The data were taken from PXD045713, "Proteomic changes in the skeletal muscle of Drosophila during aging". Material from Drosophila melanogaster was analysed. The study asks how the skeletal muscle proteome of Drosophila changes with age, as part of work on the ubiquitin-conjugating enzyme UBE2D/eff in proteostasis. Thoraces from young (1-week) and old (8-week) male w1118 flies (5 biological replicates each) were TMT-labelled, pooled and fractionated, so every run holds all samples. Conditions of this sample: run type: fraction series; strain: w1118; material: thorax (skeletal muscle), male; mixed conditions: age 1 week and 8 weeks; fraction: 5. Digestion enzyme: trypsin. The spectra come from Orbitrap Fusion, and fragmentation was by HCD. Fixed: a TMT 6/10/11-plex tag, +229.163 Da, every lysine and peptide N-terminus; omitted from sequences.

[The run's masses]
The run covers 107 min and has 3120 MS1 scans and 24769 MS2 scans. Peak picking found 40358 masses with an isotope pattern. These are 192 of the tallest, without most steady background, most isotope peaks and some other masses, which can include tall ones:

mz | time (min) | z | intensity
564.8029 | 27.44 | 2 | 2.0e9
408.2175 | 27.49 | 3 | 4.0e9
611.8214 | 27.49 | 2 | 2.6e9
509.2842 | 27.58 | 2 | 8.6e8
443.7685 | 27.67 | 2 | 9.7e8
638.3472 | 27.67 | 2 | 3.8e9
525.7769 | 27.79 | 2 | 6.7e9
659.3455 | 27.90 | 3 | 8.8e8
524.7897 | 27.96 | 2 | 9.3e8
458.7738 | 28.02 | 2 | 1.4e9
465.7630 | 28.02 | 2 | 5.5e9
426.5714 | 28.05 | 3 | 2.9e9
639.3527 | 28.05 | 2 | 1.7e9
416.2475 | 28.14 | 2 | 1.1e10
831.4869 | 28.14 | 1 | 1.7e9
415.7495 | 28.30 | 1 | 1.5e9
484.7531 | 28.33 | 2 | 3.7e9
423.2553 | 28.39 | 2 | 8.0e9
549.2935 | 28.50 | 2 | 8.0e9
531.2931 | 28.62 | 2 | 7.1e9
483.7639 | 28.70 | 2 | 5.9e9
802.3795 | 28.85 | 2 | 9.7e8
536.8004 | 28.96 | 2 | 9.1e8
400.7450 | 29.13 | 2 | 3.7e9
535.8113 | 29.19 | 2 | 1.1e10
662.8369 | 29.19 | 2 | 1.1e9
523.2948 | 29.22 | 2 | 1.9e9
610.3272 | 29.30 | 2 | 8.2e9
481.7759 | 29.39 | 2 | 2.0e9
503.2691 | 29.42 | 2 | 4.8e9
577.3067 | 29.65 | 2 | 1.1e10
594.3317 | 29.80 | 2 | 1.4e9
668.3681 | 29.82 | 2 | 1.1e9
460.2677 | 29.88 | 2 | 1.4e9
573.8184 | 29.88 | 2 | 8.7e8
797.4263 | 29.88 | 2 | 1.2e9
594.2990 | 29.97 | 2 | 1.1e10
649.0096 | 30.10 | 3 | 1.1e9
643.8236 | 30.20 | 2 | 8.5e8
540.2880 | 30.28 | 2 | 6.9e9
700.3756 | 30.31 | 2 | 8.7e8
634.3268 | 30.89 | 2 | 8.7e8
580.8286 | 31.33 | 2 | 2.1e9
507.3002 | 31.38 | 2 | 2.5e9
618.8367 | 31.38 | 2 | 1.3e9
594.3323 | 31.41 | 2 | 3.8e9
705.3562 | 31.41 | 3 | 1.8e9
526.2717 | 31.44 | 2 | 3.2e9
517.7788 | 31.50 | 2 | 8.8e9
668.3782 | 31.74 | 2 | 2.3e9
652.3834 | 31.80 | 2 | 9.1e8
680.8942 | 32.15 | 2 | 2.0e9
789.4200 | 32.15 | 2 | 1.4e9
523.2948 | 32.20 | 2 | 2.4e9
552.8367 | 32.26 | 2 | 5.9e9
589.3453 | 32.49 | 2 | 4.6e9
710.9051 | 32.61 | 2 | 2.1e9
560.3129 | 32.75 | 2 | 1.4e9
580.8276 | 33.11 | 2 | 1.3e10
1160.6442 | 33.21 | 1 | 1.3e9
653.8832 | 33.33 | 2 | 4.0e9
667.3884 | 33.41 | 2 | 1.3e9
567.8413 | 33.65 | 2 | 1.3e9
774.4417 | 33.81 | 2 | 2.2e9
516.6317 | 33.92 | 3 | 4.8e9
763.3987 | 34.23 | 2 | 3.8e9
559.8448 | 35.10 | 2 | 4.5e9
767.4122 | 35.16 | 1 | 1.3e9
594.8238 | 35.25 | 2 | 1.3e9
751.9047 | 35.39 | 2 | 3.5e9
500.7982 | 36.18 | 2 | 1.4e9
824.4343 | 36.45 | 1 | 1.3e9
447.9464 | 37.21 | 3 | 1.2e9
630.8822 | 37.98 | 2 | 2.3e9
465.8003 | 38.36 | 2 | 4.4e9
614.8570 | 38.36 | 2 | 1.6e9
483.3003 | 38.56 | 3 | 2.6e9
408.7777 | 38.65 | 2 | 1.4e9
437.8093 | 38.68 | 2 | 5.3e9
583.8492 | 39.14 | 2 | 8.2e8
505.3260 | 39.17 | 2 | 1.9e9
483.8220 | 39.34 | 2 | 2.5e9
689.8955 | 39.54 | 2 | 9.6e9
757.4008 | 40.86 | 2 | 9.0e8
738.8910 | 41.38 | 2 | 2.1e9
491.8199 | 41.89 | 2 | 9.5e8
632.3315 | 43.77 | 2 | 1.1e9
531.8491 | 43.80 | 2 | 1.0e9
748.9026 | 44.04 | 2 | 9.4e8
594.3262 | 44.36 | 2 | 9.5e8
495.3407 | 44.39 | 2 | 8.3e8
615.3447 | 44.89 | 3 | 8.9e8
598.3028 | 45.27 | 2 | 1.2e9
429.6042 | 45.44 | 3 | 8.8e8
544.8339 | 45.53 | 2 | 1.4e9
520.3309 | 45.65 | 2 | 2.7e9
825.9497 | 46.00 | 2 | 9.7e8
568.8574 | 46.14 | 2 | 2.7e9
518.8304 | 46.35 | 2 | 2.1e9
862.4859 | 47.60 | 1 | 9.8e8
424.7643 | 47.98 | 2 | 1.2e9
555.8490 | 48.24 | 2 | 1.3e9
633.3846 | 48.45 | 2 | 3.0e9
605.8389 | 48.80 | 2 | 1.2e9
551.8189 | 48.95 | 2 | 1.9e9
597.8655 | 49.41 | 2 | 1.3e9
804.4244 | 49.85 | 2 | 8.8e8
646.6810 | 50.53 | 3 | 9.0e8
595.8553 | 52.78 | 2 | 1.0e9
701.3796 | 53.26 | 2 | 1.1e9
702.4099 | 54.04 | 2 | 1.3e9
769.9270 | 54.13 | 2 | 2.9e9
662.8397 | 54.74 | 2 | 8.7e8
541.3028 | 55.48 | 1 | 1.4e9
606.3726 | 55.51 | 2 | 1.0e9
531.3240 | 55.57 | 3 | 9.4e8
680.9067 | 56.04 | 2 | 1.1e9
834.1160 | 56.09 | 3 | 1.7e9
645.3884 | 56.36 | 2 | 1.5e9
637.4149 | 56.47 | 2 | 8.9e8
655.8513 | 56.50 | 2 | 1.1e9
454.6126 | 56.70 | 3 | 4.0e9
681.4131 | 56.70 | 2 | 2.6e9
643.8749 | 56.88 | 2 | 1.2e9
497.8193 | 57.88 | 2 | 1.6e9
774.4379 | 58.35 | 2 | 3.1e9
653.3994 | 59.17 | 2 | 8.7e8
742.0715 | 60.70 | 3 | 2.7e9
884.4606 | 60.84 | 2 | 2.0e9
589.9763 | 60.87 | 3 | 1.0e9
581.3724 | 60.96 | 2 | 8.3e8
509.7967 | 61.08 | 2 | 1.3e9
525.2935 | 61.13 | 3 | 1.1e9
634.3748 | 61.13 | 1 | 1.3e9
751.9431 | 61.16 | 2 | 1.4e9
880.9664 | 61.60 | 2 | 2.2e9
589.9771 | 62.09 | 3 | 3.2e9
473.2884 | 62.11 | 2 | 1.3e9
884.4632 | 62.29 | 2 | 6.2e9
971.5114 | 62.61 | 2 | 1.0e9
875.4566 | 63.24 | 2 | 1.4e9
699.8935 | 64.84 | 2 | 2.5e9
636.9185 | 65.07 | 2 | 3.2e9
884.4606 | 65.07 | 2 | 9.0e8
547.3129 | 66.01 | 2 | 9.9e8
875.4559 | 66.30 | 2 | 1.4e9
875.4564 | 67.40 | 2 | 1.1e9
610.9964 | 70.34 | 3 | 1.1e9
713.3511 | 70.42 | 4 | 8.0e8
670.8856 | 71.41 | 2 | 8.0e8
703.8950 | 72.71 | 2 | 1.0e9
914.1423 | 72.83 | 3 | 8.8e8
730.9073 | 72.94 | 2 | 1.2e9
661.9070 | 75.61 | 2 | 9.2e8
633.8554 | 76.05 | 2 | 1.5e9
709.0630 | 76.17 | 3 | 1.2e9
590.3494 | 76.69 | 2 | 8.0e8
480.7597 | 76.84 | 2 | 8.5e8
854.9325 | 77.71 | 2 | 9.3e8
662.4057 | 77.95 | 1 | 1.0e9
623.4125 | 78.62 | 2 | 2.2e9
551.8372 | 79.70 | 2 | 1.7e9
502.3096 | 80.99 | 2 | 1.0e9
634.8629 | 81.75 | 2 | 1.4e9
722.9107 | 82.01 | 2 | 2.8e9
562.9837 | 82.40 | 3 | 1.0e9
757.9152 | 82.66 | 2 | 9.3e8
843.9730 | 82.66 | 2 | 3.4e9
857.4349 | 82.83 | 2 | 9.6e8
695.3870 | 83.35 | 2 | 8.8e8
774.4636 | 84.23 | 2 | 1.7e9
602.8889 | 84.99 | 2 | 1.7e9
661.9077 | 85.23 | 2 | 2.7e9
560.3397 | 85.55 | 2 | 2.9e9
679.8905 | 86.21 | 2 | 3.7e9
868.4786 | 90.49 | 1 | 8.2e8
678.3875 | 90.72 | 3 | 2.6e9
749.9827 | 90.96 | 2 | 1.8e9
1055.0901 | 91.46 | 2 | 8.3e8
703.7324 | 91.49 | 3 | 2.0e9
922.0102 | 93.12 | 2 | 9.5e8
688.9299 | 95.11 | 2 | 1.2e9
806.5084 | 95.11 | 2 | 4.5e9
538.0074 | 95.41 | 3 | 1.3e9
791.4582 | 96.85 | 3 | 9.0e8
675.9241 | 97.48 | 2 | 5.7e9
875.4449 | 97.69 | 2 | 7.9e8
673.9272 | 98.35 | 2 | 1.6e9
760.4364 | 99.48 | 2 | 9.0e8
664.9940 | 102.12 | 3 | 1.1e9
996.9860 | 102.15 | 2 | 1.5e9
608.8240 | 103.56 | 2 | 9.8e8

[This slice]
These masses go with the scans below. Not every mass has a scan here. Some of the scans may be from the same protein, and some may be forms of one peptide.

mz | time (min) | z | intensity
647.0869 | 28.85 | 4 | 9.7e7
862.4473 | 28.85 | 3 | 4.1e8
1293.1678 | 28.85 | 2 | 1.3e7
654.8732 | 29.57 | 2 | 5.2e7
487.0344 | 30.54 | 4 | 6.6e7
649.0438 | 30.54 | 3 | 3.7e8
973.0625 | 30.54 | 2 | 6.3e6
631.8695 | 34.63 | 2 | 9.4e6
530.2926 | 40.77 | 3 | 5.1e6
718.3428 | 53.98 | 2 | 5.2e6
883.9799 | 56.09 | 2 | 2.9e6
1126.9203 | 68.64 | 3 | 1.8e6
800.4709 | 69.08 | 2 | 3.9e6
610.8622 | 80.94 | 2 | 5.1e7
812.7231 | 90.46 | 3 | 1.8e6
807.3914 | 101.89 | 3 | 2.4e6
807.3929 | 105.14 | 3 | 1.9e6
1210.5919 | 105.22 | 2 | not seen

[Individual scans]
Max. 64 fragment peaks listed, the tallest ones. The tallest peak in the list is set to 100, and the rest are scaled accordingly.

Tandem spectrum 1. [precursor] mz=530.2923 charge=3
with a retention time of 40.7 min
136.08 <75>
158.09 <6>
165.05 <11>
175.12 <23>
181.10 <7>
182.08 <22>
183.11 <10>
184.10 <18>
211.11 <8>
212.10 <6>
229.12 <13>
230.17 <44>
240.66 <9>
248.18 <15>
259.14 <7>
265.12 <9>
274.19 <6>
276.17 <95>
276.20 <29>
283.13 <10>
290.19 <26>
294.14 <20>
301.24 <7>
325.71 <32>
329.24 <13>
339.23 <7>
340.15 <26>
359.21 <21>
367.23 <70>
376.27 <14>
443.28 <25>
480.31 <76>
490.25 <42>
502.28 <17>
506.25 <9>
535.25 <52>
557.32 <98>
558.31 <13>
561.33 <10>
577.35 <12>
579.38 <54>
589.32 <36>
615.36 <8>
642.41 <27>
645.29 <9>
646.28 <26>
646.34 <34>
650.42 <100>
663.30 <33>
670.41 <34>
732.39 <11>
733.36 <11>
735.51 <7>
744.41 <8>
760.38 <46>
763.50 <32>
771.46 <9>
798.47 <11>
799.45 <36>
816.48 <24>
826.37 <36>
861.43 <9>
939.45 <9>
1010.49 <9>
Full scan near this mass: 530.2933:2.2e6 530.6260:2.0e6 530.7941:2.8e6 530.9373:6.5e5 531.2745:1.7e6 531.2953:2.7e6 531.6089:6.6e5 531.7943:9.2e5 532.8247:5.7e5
Explained peaks: 175.12 y1+, 276.17 y2+, 535.25 y5+, 663.30 y6+, 826.37 y7+, 939.45 y8+, 1010.49 y9+, 367.23 b1+, 480.31 b2+, 240.66 b2++, 579.38 b3+, 290.19 b3++, 650.42 b4+, 325.71 b4++, 763.50 b5+, 158.09 y1-NH3+, 259.14 y2-NH3+, 645.29 y6-H2O+, 646.28 y6-NH3+, 339.23 a1+, 735.51 a5+, 136.08 imm Y, 230.17 whole tag
Top hit: HLVALYQGSDTR (99%)
Protein: alpha-glucosidase (CD98hc, A0A0B4KGE4)

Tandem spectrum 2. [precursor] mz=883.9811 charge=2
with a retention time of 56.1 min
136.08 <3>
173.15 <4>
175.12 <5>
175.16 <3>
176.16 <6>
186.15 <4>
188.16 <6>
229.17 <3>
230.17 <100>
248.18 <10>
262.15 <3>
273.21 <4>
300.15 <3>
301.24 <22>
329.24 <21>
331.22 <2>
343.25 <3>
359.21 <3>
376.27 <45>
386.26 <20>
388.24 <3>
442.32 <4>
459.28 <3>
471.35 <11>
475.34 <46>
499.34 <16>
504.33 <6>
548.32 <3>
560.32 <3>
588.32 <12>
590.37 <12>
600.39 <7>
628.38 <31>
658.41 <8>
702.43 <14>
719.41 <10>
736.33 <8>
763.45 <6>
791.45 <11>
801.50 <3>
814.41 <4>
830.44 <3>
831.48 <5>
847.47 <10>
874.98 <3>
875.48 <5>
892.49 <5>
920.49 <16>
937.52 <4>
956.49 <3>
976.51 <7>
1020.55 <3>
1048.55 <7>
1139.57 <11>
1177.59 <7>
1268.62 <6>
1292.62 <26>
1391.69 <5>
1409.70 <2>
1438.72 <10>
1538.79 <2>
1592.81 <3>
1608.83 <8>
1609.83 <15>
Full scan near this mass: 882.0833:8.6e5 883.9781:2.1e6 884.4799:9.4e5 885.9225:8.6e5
Explained peaks: 376.27 y1+, 475.34 y2+, 590.37 y3+, 719.41 y4+, 847.47 y5+, 976.51 y6+, 1139.57 y7+, 1268.62 y8+, 1438.72 y10+, 329.24 b1+, 386.26 b2+, 499.34 b3+, 628.38 b4+, 791.45 b5+, 920.49 b6+, 1048.55 b7+, 1177.59 b8+, 1292.62 b9+, 1391.69 b10+, 830.44 y5-NH3+, 301.24 a1+, 471.35 a3+, 600.39 a4+, 763.45 a5+, 892.49 a6+, 1020.55 a7+, 874.98 parent-H2O++, 300.15 internal GLE, 136.08 imm Y, 230.17 whole tag, 875.48 parent-H2O++ iso1
Top hit: VGLEYEQEDVK (99%)
Protein: Nucleolar GTP-binding protein 2 (Ns2, Q7JXU4)

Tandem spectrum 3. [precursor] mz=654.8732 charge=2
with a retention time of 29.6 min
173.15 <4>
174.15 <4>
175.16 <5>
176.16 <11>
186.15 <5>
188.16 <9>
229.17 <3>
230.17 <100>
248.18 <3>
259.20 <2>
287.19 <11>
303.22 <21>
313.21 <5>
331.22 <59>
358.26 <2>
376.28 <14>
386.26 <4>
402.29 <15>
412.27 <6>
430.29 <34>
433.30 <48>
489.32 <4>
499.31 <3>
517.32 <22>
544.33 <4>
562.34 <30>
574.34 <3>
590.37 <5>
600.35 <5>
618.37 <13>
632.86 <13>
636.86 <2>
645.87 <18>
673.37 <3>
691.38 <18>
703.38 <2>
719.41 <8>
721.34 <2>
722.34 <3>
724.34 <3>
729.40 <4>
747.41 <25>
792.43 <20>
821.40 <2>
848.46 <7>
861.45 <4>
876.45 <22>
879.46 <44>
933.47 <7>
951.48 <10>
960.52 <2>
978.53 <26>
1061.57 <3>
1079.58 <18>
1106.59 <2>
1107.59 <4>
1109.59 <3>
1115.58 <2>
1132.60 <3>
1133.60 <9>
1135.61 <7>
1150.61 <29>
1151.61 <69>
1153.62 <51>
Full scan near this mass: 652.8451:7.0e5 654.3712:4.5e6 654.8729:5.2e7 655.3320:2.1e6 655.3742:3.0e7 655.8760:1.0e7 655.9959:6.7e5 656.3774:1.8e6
Explained peaks: 376.28 y1+, 433.30 y2+, 562.34 y3+, 691.38 y4+, 792.43 y5+, 879.46 y6+, 978.53 y7+, 331.22 b1+, 430.29 b2+, 517.32 b3+, 618.37 b4+, 747.41 b5+, 876.45 b6+, 933.47 b7+, 358.26 y1-H2O+, 544.33 y3-H2O+, 673.37 y4-H2O+, 861.45 y6-H2O+, 960.52 y7-H2O+, 412.27 b2-H2O+, 499.31 b3-H2O+, 600.35 b4-H2O+, 729.40 b5-H2O+, 303.22 a1+, 402.29 a2+, 489.32 a3+, 590.37 a4+, 719.41 a5+, 848.46 a6+, 645.87 parent-H2O++, 230.17 whole tag
Top hit: TVSTEEGK (99%)
Protein: GTP-binding protein Rheb homolog (Rheb, Q9VND8)

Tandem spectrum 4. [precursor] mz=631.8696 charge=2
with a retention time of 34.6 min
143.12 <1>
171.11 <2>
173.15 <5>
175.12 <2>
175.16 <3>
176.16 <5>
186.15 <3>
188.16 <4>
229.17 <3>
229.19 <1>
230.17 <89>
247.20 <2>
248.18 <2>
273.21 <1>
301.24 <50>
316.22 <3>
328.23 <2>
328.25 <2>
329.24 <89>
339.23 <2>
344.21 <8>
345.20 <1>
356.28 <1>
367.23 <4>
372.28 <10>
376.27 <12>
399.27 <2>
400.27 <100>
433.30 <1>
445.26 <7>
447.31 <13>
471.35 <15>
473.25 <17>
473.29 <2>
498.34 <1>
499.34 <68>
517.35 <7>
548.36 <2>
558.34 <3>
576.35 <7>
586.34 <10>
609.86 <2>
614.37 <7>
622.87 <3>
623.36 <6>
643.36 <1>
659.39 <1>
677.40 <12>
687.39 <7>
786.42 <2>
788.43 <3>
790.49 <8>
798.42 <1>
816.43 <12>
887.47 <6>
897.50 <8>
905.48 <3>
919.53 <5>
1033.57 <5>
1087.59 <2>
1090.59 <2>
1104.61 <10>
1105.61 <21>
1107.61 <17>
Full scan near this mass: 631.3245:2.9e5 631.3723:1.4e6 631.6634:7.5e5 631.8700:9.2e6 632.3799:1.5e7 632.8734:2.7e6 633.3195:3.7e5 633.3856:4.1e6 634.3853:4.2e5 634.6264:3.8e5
Explained peaks: 376.27 y1+, 447.31 y2+, 576.35 y3+, 677.40 y4+, 790.49 y5+, 919.53 y6+, 344.21 b1+, 473.25 b2+, 586.34 b3+, 687.39 b4+, 816.43 b5+, 887.47 b6+, 659.39 y4-H2O+, 798.42 b5-H2O+, 316.22 a1+, 445.26 a2+, 558.34 a3+, 788.43 a5+, 622.87 parent-H2O++, 623.36 parent-NH3++, 230.17 whole tag
Top hit: NELTEAK (99%)
Protein: Ecdysteroid-phosphate phosphatase (Epp, Q9VCE9)

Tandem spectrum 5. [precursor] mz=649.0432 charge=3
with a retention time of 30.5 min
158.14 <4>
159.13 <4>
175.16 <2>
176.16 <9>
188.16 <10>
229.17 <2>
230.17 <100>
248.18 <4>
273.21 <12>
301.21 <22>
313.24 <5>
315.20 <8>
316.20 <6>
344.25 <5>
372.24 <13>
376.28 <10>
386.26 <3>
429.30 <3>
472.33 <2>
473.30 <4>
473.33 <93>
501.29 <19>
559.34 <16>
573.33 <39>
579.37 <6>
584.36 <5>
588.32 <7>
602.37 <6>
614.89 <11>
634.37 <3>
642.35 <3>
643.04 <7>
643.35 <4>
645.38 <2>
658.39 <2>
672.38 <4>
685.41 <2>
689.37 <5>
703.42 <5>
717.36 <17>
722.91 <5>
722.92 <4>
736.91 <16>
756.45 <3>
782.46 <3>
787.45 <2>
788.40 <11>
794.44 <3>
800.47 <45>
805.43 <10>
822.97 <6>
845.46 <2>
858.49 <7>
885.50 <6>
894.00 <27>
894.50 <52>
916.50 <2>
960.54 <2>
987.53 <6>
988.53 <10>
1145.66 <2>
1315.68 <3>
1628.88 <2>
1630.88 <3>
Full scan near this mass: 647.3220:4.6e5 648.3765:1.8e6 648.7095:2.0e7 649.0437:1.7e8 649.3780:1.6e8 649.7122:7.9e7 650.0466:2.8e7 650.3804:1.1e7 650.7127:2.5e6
Explained peaks: 376.28 y1+, 473.33 y2+, 602.37 y3+, 703.42 y4+, 800.47 y5+, 579.37 y6++, 614.89 y7++, 722.92 y9++, 787.45 y10++, 822.97 y11++, 301.21 b1+, 372.24 b2+, 501.29 b3+, 588.32 b4+, 717.36 b5+, 788.40 b6+, 1145.66 b7+, 573.33 b7++, 672.38 b9++, 736.91 b10++, 584.36 y3-H2O+, 685.41 y4-H2O+, 782.46 y5-H2O+, 273.21 a1+, 344.25 a2+, 473.30 a3+, 689.37 a5+, 643.04 parent-H2O+++, 429.30 internal AK, 645.38 internal SEAK, 230.17 whole tag
Top hit: AAESEAKPTEPK (99%)
Protein: Protein ref(2)P (ref(2)P, P14199)

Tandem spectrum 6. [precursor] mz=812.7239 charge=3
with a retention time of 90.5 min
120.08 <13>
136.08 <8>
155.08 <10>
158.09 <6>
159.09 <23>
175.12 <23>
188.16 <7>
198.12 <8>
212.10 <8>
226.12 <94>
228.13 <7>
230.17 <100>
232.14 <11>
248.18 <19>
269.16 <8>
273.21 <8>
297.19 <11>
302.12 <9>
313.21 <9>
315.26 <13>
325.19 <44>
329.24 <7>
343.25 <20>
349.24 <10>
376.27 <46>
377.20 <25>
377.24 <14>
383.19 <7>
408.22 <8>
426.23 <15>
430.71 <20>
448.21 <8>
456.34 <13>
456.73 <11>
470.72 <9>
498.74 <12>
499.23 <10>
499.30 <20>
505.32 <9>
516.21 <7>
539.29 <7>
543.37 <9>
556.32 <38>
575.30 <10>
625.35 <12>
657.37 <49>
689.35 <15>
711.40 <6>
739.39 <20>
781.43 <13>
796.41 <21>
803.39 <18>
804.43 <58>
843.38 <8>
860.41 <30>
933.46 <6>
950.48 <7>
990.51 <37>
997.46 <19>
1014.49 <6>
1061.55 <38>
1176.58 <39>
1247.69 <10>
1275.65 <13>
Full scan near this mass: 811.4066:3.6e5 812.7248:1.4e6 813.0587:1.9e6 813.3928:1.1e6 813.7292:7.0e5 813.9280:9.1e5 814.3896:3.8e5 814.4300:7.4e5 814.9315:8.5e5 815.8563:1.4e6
Explained peaks: 175.12 y1+, 232.14 y2+, 499.30 y5+, 556.32 y6+, 657.37 y7+, 804.43 y8+, 990.51 y9+, 1061.55 y10+, 1176.58 y11+, 1275.65 y12+, 377.20 b1+, 575.30 b3+, 689.35 b4+, 803.39 b5+, 860.41 b6+, 1014.49 b8+, 158.09 y1-NH3+, 539.29 y6-NH3+, 625.35 b4-CH4SO+, 739.39 b5-CH4SO+, 796.41 b6-CH4SO+, 843.38 b6-NH3+, 950.48 b8-CH4SO+, 997.46 b8-NH3+, 155.08 internal GP, 212.10 internal GPG, 228.13 internal GLG, 302.12 internal PGM[Oxidation], 325.19 internal GPGL, 516.21 internal PGM[Oxidation]VD, 120.08 imm F, 159.09 imm W, 230.17 whole tag
Top hit: M[Oxidation]PTNNGPGM[Oxidation]VDAWFTGPGLGR (99%)
Protein: Protein ref(2)P (ref(2)P, P14199)

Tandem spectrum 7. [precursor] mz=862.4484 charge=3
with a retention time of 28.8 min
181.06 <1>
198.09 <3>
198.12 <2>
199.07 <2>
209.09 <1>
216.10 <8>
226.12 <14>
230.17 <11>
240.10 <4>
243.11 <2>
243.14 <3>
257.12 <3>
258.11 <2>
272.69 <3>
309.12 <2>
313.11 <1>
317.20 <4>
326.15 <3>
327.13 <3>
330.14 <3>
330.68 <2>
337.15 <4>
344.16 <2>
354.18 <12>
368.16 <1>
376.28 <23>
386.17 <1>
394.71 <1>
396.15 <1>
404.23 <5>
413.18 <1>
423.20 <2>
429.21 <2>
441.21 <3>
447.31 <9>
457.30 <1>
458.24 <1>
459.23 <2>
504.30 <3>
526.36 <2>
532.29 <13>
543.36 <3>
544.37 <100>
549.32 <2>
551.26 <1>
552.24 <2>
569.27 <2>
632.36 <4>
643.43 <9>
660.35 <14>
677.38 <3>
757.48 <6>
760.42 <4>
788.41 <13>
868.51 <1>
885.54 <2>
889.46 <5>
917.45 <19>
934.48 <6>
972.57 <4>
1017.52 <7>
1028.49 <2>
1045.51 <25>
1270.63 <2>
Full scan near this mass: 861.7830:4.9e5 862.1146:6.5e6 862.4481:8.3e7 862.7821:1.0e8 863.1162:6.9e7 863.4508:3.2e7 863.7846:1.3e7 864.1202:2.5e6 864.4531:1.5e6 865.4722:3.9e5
Explained peaks: 376.28 y1+, 447.31 y2+, 544.37 y3+, 272.69 y3++, 643.43 y4+, 757.48 y5+, 885.54 y6+, 972.57 y7+, 317.20 b1+, 404.23 b2+, 532.29 b3+, 660.35 b4+, 788.41 b5+, 917.45 b6+, 1045.51 b7+, 1270.63 b9+, 526.36 y3-H2O+, 868.51 y6-NH3+, 1028.49 b7-NH3+, 504.30 a3+, 632.36 a4+, 760.42 a5+, 889.46 a6+, 1017.52 a7+, 198.09 internal SQ-H2O, 198.12 internal QP-CO, 216.10 internal SQ, 226.12 internal QP, 240.10 internal QE-H2O, 243.11 internal QN, 257.12 internal QQ, 258.11 internal QE, 326.15 internal SQQ-H2O, 330.14 internal SQN, 344.16 internal SQQ, 354.18 internal QPQ, 368.16 internal QQE-H2O, 386.17 internal QQE, 429.21 internal SQNV, 441.21 internal PQQS, 569.27 internal PQQSQ, 230.17 whole tag
Top hit: SSQQQEQPQQSQSQNVPAK (99%)
Protein: Krueppel homolog 2 (Kr-h2, Q9V447)

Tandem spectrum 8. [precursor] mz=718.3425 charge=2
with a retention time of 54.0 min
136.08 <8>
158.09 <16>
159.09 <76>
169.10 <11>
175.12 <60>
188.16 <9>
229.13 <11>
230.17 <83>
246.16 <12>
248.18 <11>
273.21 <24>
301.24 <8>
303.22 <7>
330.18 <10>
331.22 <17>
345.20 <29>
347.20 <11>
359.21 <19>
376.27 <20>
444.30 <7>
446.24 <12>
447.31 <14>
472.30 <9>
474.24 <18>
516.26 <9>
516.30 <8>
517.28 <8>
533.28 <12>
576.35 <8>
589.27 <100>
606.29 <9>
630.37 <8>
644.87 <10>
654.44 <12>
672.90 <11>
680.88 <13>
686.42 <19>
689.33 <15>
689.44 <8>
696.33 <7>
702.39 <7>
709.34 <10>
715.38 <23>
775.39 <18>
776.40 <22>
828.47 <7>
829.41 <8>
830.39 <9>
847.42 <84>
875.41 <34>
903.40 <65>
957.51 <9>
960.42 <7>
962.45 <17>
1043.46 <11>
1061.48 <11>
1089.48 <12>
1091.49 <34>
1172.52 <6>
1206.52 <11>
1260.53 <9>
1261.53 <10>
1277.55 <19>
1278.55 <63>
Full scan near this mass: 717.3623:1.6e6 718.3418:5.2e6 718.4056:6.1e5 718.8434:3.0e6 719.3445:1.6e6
Explained peaks: 175.12 y1+, 246.16 y2+, 347.20 y3+, 533.28 y4+, 847.42 y6+, 962.45 y7+, 1091.49 y8+, 345.20 b1+, 474.24 b2+, 589.27 b3+, 903.40 b5+, 1089.48 b6+, 158.09 y1-NH3+, 229.13 y2-NH3+, 330.18 y3-NH3+, 516.26 y4-NH3+, 829.41 y6-H2O+, 830.39 y6-NH3+, 1172.52 b7-H2O+, 446.24 a2+, 875.41 a5+, 709.34 parent-H2O++, 159.09 imm W, 230.17 whole tag
Top hit: DEDQWWTAR (99%)
Protein: Adapter molecule Crk (Crk, Q9XYM0)

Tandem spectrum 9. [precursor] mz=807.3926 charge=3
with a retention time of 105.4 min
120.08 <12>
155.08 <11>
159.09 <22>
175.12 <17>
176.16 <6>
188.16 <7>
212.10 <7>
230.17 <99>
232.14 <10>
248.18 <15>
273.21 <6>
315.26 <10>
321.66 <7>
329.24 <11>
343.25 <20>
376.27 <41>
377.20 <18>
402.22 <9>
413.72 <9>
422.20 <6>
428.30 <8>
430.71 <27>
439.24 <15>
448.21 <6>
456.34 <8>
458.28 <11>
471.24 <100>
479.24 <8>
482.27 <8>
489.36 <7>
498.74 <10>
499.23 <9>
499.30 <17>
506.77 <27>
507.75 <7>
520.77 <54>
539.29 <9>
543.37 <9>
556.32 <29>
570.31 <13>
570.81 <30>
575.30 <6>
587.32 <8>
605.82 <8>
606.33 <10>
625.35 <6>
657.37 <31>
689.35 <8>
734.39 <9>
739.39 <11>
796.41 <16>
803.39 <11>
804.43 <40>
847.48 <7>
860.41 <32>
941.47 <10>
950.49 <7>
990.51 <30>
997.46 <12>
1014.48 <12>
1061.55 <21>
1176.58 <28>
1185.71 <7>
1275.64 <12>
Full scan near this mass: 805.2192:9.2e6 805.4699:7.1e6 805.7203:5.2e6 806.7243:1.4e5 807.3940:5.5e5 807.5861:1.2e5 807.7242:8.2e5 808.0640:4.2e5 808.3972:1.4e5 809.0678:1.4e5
Compared with scan 6, this peptide measures about 15.99 Da lighter. Shared peaks include that scan's y5+, y6+, y7+, y8+, y9+, y10+, y11+ and y12+.
Explained peaks: 175.12 y1+, 232.14 y2+, 499.30 y5+, 556.32 y6+, 657.37 y7+, 804.43 y8+, 990.51 y9+, 1061.55 y10+, 1176.58 y11+, 1275.64 y12+, 377.20 b1+, 575.30 b3+, 689.35 b4+, 803.39 b5+, 860.41 b6+, 1014.48 b8+, 482.27 y5-NH3+, 539.29 y6-NH3+, 625.35 b4-CH4SO+, 739.39 b5-CH4SO+, 796.41 b6-CH4SO+, 950.49 b8-CH4SO+, 997.46 b8-NH3+, 212.10 internal GPG, 120.08 imm F, 159.09 imm W, 230.17 whole tag
Top hit: M[Oxidation]PTNNGPGMVDAWFTGPGLGR (99%)
Protein: Protein ref(2)P (ref(2)P, P14199)

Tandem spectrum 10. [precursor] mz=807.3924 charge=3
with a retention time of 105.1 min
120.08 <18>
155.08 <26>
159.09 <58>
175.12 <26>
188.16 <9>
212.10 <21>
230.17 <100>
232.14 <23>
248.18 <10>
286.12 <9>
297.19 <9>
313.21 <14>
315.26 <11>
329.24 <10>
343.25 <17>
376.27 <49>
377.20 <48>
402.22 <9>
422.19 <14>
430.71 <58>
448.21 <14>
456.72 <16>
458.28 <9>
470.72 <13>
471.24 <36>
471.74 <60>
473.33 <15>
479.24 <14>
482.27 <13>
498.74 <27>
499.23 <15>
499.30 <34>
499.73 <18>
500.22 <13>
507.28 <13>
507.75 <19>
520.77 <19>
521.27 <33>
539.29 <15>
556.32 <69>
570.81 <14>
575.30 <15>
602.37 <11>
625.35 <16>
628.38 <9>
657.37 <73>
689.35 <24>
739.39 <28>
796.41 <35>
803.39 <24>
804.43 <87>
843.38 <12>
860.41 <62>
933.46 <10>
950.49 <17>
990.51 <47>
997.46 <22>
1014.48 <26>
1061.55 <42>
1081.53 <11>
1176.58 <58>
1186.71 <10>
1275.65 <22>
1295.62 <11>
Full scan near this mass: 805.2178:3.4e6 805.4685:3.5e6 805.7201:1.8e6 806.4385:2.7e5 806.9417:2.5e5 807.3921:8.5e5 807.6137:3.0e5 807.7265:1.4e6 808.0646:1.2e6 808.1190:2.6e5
Same precursor as scan 9 and at about the same time. The peaks in common include that scan's y5+, y6+, y7+, y8+, y9+, y10+, y11+ and y12+.
Explained peaks: 175.12 y1+, 232.14 y2+, 499.30 y5+, 556.32 y6+, 657.37 y7+, 804.43 y8+, 990.51 y9+, 1061.55 y10+, 1176.58 y11+, 1275.65 y12+, 377.20 b1+, 575.30 b3+, 689.35 b4+, 803.39 b5+, 860.41 b6+, 1014.48 b8+, 482.27 y5-NH3+, 539.29 y6-NH3+, 625.35 b4-CH4SO+, 739.39 b5-CH4SO+, 796.41 b6-CH4SO+, 843.38 b6-NH3+, 950.49 b8-CH4SO+, 997.46 b8-NH3+, 1081.53 b9-CH4SO+, 1295.62 b11-CH4SO+, 155.08 internal GP, 212.10 internal GPG, 286.12 internal PGM, 500.22 internal PGMVD, 120.08 imm F, 159.09 imm W, 230.17 whole tag
Top hit: M[Oxidation]PTNNGPGMVDAWFTGPGLGR (99%)
Protein: Protein ref(2)P (ref(2)P, P14199)

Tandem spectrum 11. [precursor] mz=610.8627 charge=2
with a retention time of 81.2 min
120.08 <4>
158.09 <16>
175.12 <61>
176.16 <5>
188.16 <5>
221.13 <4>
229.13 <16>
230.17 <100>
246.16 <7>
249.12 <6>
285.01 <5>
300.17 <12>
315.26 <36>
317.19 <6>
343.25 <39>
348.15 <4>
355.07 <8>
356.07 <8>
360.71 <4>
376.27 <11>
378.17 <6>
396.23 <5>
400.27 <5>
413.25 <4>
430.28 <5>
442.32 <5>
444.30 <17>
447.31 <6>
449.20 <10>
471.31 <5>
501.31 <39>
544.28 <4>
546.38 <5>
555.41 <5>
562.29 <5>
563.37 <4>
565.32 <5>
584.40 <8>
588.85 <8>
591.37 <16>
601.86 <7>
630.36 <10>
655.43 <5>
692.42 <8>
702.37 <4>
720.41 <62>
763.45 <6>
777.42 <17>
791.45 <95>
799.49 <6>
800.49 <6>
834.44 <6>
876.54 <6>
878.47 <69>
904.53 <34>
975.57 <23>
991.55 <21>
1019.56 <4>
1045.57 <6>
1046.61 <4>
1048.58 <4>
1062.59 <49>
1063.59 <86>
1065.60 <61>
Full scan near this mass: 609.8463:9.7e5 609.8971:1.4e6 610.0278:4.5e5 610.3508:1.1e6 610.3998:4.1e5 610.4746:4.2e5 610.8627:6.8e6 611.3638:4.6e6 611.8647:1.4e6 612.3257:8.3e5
Explained peaks: 175.12 y1+, 246.16 y2+, 317.19 y3+, 430.28 y4+, 501.31 y5+, 630.36 y6+, 777.42 y7+, 878.47 y8+, 343.25 b1+, 444.30 b2+, 591.37 b3+, 720.41 b4+, 791.45 b5+, 904.53 b6+, 975.57 b7+, 1046.61 b8+, 158.09 y1-NH3+, 229.13 y2-NH3+, 300.17 y3-NH3+, 413.25 y4-NH3+, 315.26 a1+, 563.37 a3+, 692.42 a4+, 763.45 a5+, 876.54 a6+, 601.86 parent-H2O++, 221.13 internal TF-CO, 249.12 internal TF, 348.15 internal FEA, 378.17 internal TFE, 449.20 internal TFEA, 120.08 imm F, 230.17 whole tag
Top hit: ITFEALAAR (99%)
Protein: Krueppel homolog 2 (Kr-h2, Q9V447)

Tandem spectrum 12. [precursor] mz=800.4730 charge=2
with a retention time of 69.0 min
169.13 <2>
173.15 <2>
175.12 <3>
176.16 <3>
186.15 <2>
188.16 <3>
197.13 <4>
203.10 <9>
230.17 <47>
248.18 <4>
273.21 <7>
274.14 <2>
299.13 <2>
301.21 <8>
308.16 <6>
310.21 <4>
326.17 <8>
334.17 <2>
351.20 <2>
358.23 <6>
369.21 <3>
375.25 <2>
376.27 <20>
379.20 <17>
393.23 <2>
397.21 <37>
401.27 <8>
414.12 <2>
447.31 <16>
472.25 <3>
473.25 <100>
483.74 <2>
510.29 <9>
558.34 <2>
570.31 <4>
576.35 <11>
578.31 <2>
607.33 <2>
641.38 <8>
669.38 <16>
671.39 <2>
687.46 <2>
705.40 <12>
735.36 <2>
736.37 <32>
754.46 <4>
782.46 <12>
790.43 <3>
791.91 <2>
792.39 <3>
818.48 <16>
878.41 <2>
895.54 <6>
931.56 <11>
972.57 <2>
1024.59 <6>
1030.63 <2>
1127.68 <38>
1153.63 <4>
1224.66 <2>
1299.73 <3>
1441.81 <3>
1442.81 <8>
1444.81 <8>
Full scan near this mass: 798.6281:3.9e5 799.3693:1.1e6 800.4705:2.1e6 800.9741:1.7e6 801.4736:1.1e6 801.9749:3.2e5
Explained peaks: 376.27 y1+, 447.31 y2+, 576.35 y3+, 705.40 y4+, 818.48 y5+, 931.56 y6+, 1030.63 y7+, 1127.68 y8+, 1299.73 y10+, 301.21 b1+, 358.23 b2+, 473.25 b3+, 570.31 b4+, 669.38 b5+, 782.46 b6+, 895.54 b7+, 1024.59 b8+, 1153.63 b9+, 1224.66 b10+, 558.34 y3-H2O+, 273.21 a1+, 641.38 a5+, 754.46 a6+, 169.13 internal PV-CO, 197.13 internal PV, 310.21 internal PVI, 230.17 whole tag
Top hit: AGDPVILEEAK (99%)
Protein: Aldo-keto reductase 1B (Ar1, M9PF61)

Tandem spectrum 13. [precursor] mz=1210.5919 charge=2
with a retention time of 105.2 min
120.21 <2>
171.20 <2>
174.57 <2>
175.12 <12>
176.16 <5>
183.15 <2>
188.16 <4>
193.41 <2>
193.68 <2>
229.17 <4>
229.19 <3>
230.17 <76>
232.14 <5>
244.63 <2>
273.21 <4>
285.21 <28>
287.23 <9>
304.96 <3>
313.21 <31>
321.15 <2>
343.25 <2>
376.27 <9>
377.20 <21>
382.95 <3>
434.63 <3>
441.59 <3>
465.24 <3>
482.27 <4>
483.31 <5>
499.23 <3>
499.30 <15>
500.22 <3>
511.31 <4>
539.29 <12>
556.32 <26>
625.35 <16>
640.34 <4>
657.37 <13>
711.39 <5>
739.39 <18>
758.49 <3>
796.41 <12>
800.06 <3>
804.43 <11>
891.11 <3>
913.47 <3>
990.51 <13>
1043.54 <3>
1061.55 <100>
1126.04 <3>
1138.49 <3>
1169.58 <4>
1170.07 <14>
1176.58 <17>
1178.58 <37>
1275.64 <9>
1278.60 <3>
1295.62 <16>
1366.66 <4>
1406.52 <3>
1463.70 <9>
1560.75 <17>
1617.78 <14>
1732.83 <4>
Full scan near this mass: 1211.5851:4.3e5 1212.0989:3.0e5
Same neutral mass as scan 9, in a different charge state and at about the same time. Recurring here: that scan's y5+, y6+, y7+, y8+, y9+, y10+, y11+ and y12+.
Explained peaks: 175.12 y1+, 232.14 y2+, 499.30 y5+, 556.32 y6+, 657.37 y7+, 804.43 y8+, 990.51 y9+, 1061.55 y10+, 1176.58 y11+, 1275.64 y12+, 1463.70 y14+, 1560.75 y15+, 1617.78 y16+, 377.20 b1+, 482.27 y5-NH3+, 539.29 y6-NH3+, 640.34 y7-NH3+, 1043.54 y10-H2O+, 511.31 b3-CH4SO+, 625.35 b4-CH4SO+, 739.39 b5-CH4SO+, 796.41 b6-CH4SO+, 1295.62 b11-CH4SO+, 1366.66 b12-CH4SO+, 1178.58 parent-CH4SO++, 500.22 internal PGMVD, 230.17 whole tag
Top hit: M[Oxidation]PTNNGPGMVDAWFTGPGLGR (90%)
Protein: Protein ref(2)P (ref(2)P, P14199)

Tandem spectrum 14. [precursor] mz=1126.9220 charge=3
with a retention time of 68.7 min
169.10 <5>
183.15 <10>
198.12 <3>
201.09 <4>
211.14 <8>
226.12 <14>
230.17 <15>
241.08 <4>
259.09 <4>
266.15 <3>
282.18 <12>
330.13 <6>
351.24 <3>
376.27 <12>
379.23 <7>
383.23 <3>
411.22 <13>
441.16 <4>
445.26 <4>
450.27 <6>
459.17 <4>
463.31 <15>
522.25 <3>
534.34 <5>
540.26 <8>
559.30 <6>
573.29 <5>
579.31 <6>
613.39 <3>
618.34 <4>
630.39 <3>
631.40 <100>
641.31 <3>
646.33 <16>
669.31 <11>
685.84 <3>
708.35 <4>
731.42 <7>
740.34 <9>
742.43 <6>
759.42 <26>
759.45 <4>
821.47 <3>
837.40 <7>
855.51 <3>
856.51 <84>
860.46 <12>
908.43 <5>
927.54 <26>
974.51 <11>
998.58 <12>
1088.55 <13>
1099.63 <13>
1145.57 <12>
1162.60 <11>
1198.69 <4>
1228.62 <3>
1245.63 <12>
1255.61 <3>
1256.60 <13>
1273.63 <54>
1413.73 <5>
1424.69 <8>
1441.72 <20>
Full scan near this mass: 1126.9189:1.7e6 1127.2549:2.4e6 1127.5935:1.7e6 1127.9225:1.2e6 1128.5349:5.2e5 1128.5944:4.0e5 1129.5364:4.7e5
Explained peaks: 376.27 y1+, 463.31 y2+, 534.34 y3+, 631.40 y4+, 759.45 y5+, 856.51 y6+, 927.54 y7+, 998.58 y8+, 1099.63 y9+, 1198.69 y10+, 445.26 b2+, 559.30 b3+, 646.33 b4+, 759.42 b5+, 860.46 b6+, 974.51 b7+, 1088.55 b8+, 1145.57 b9+, 1273.63 b10+, 1441.72 b12+, 613.39 y4-H2O+, 742.43 y5-NH3+, 1255.61 b10-H2O+, 1256.60 b10-NH3+, 1424.69 b12-NH3+, 618.34 a4+, 731.42 a5+, 1245.63 a10+, 1413.73 a12+, 169.10 internal PA, 183.15 internal PL-CO, 198.12 internal QP-CO, 201.09 internal AE, 211.14 internal PL, 226.12 internal QP, 241.08 internal EE-H2O, 259.09 internal EE, 266.15 internal PAP, 282.18 internal APL, 330.13 internal AEE, 379.23 internal PAPL, 411.22 internal PLAE, 450.27 internal PAPLA, 459.17 internal AEEE, 540.26 internal PLAEE, 579.31 internal PAPLAE, 669.31 internal PLAEEE, 230.17 whole tag
Top hit: TNNSITNNGQPAPLAEEEAVTAAPQPASK (99%)
Protein: Amun, isoform A (Amun, Q9VYV4)

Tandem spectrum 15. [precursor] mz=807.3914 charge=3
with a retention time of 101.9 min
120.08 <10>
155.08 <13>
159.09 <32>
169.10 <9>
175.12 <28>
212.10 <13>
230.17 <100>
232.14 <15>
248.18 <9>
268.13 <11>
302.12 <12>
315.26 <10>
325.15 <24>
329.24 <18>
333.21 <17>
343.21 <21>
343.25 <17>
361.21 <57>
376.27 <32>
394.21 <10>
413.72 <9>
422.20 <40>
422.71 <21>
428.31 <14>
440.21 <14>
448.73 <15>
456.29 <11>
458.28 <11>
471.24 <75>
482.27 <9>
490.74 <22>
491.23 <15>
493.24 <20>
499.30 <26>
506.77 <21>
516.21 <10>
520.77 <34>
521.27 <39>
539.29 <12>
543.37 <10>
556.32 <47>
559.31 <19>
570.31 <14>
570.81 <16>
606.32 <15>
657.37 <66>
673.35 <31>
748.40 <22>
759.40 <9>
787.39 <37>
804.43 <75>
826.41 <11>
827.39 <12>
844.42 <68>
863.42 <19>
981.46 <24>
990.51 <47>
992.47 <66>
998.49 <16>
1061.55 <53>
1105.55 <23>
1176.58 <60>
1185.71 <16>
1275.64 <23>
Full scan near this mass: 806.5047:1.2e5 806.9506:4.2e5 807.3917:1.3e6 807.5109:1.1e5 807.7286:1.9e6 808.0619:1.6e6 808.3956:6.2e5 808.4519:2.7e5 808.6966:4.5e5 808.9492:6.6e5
The same precursor as scan 10, but 3 min earlier. A modification may sit on another residue here, which would move the fragments between the two sites. Shared peaks include scan 10's y5+, y6+, y7+, y8+, y9+, y10+, y11+ and y12+.
Explained peaks: 175.12 y1+, 232.14 y2+, 499.30 y5+, 556.32 y6+, 657.37 y7+, 804.43 y8+, 990.51 y9+, 1061.55 y10+, 1176.58 y11+, 1275.64 y12+, 361.21 b1+, 559.31 b3+, 673.35 b4+, 787.39 b5+, 844.42 b6+, 998.49 b8+, 482.27 y5-NH3+, 539.29 y6-NH3+, 394.21 y8-NH3++, 826.41 b6-H2O+, 827.39 b6-NH3+, 981.46 b8-NH3+, 333.21 a1+, 759.40 a5+, 155.08 internal GP, 212.10 internal GPG, 302.12 internal PGM[Oxidation], 516.21 internal PGM[Oxidation]VD, 120.08 imm F, 159.09 imm W, 230.17 whole tag
Top hit: MPTNNGPGM[Oxidation]VDAWFTGPGLGR (99%)
Protein: Protein ref(2)P (ref(2)P, P14199)

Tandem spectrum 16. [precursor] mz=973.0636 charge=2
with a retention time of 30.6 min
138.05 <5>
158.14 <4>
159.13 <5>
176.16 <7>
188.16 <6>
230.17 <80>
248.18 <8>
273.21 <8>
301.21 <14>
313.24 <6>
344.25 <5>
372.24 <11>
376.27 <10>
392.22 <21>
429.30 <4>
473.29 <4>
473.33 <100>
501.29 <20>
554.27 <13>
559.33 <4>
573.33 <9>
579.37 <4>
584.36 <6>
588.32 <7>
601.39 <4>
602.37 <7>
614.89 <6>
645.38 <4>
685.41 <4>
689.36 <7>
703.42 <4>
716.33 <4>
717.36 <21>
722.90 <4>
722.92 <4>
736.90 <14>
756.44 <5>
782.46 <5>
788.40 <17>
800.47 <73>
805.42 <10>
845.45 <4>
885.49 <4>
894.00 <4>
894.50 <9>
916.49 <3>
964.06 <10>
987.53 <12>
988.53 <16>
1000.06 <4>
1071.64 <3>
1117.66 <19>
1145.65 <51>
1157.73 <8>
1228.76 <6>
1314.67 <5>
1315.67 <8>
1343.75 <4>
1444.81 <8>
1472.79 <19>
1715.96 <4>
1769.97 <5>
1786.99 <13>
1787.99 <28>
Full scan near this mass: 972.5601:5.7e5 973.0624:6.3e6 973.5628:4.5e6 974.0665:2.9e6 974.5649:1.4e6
Same neutral mass as scan 5, in a different charge state and at about the same time. The peaks in common include scan 5's y1+, y2+, y3+, y4+, y5+, y6++, y7++ and y9++.
Explained peaks: 376.27 y1+, 473.33 y2+, 602.37 y3+, 703.42 y4+, 800.47 y5+, 1157.73 y6+, 579.37 y6++, 1228.76 y7+, 614.89 y7++, 722.92 y9++, 301.21 b1+, 372.24 b2+, 501.29 b3+, 588.32 b4+, 717.36 b5+, 788.40 b6+, 1145.65 b7+, 573.33 b7++, 1343.75 b9+, 1472.79 b10+, 736.90 b10++, 584.36 y3-H2O+, 685.41 y4-H2O+, 782.46 y5-H2O+, 273.21 a1+, 344.25 a2+, 473.29 a3+, 689.36 a5+, 1117.66 a7+, 1444.81 a10+, 964.06 parent-H2O++, 429.30 internal AK, 645.38 internal SEAK, 230.17 whole tag
Top hit: AAESEAKPTEPK (99%)
Protein: Protein ref(2)P (ref(2)P, P14199)

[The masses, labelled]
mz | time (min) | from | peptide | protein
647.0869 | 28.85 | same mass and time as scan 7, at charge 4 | SSQQQEQPQQSQSQNVPAK | Kr-h2
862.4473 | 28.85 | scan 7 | SSQQQEQPQQSQSQNVPAK | Kr-h2
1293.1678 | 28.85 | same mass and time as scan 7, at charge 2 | SSQQQEQPQQSQSQNVPAK | Kr-h2
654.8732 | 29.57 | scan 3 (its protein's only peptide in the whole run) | TVSTEEGK | Rheb (rests on one peptide)
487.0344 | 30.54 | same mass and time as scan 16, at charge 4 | AAESEAKPTEPK | ref(2)P
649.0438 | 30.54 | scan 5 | AAESEAKPTEPK | ref(2)P
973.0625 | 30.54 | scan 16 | AAESEAKPTEPK | ref(2)P
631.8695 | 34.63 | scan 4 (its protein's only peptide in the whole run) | NELTEAK | Epp (rests on one peptide)
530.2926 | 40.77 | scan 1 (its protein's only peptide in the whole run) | HLVALYQGSDTR | CD98hc (rests on one peptide)
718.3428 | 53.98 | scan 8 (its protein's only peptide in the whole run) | DEDQWWTAR | Crk (rests on one peptide)
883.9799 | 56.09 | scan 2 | VGLEYEQEDVK | Ns2
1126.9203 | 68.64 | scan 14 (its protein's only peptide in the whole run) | TNNSITNNGQPAPLAEEEAVTAAPQPASK | Amun (rests on one peptide)
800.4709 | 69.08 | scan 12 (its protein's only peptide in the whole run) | AGDPVILEEAK | Ar1 (rests on one peptide)
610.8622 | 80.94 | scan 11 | ITFEALAAR | Kr-h2
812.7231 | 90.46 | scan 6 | M[Oxidation]PTNNGPGM[Oxidation]VDAWFTGPGLGR | ref(2)P
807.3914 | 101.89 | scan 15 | MPTNNGPGM[Oxidation]VDAWFTGPGLGR | ref(2)P
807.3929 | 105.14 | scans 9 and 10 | M[Oxidation]PTNNGPGMVDAWFTGPGLGR | ref(2)P
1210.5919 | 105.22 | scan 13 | M[Oxidation]PTNNGPGMVDAWFTGPGLGR | ref(2)P

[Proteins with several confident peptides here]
- Scans 5, 6, 9, 10, 13, 15 and 16: 2 peptides of Protein ref(2)P (ref(2)P, P14199). These scans cover residues 168-188 and 277-288 of its 599 residues.
- Scans 7 and 11: 2 peptides of Krueppel homolog 2 (Kr-h2, Q9V447). These scans cover residues 22-40 and 238-246 of its 276 residues.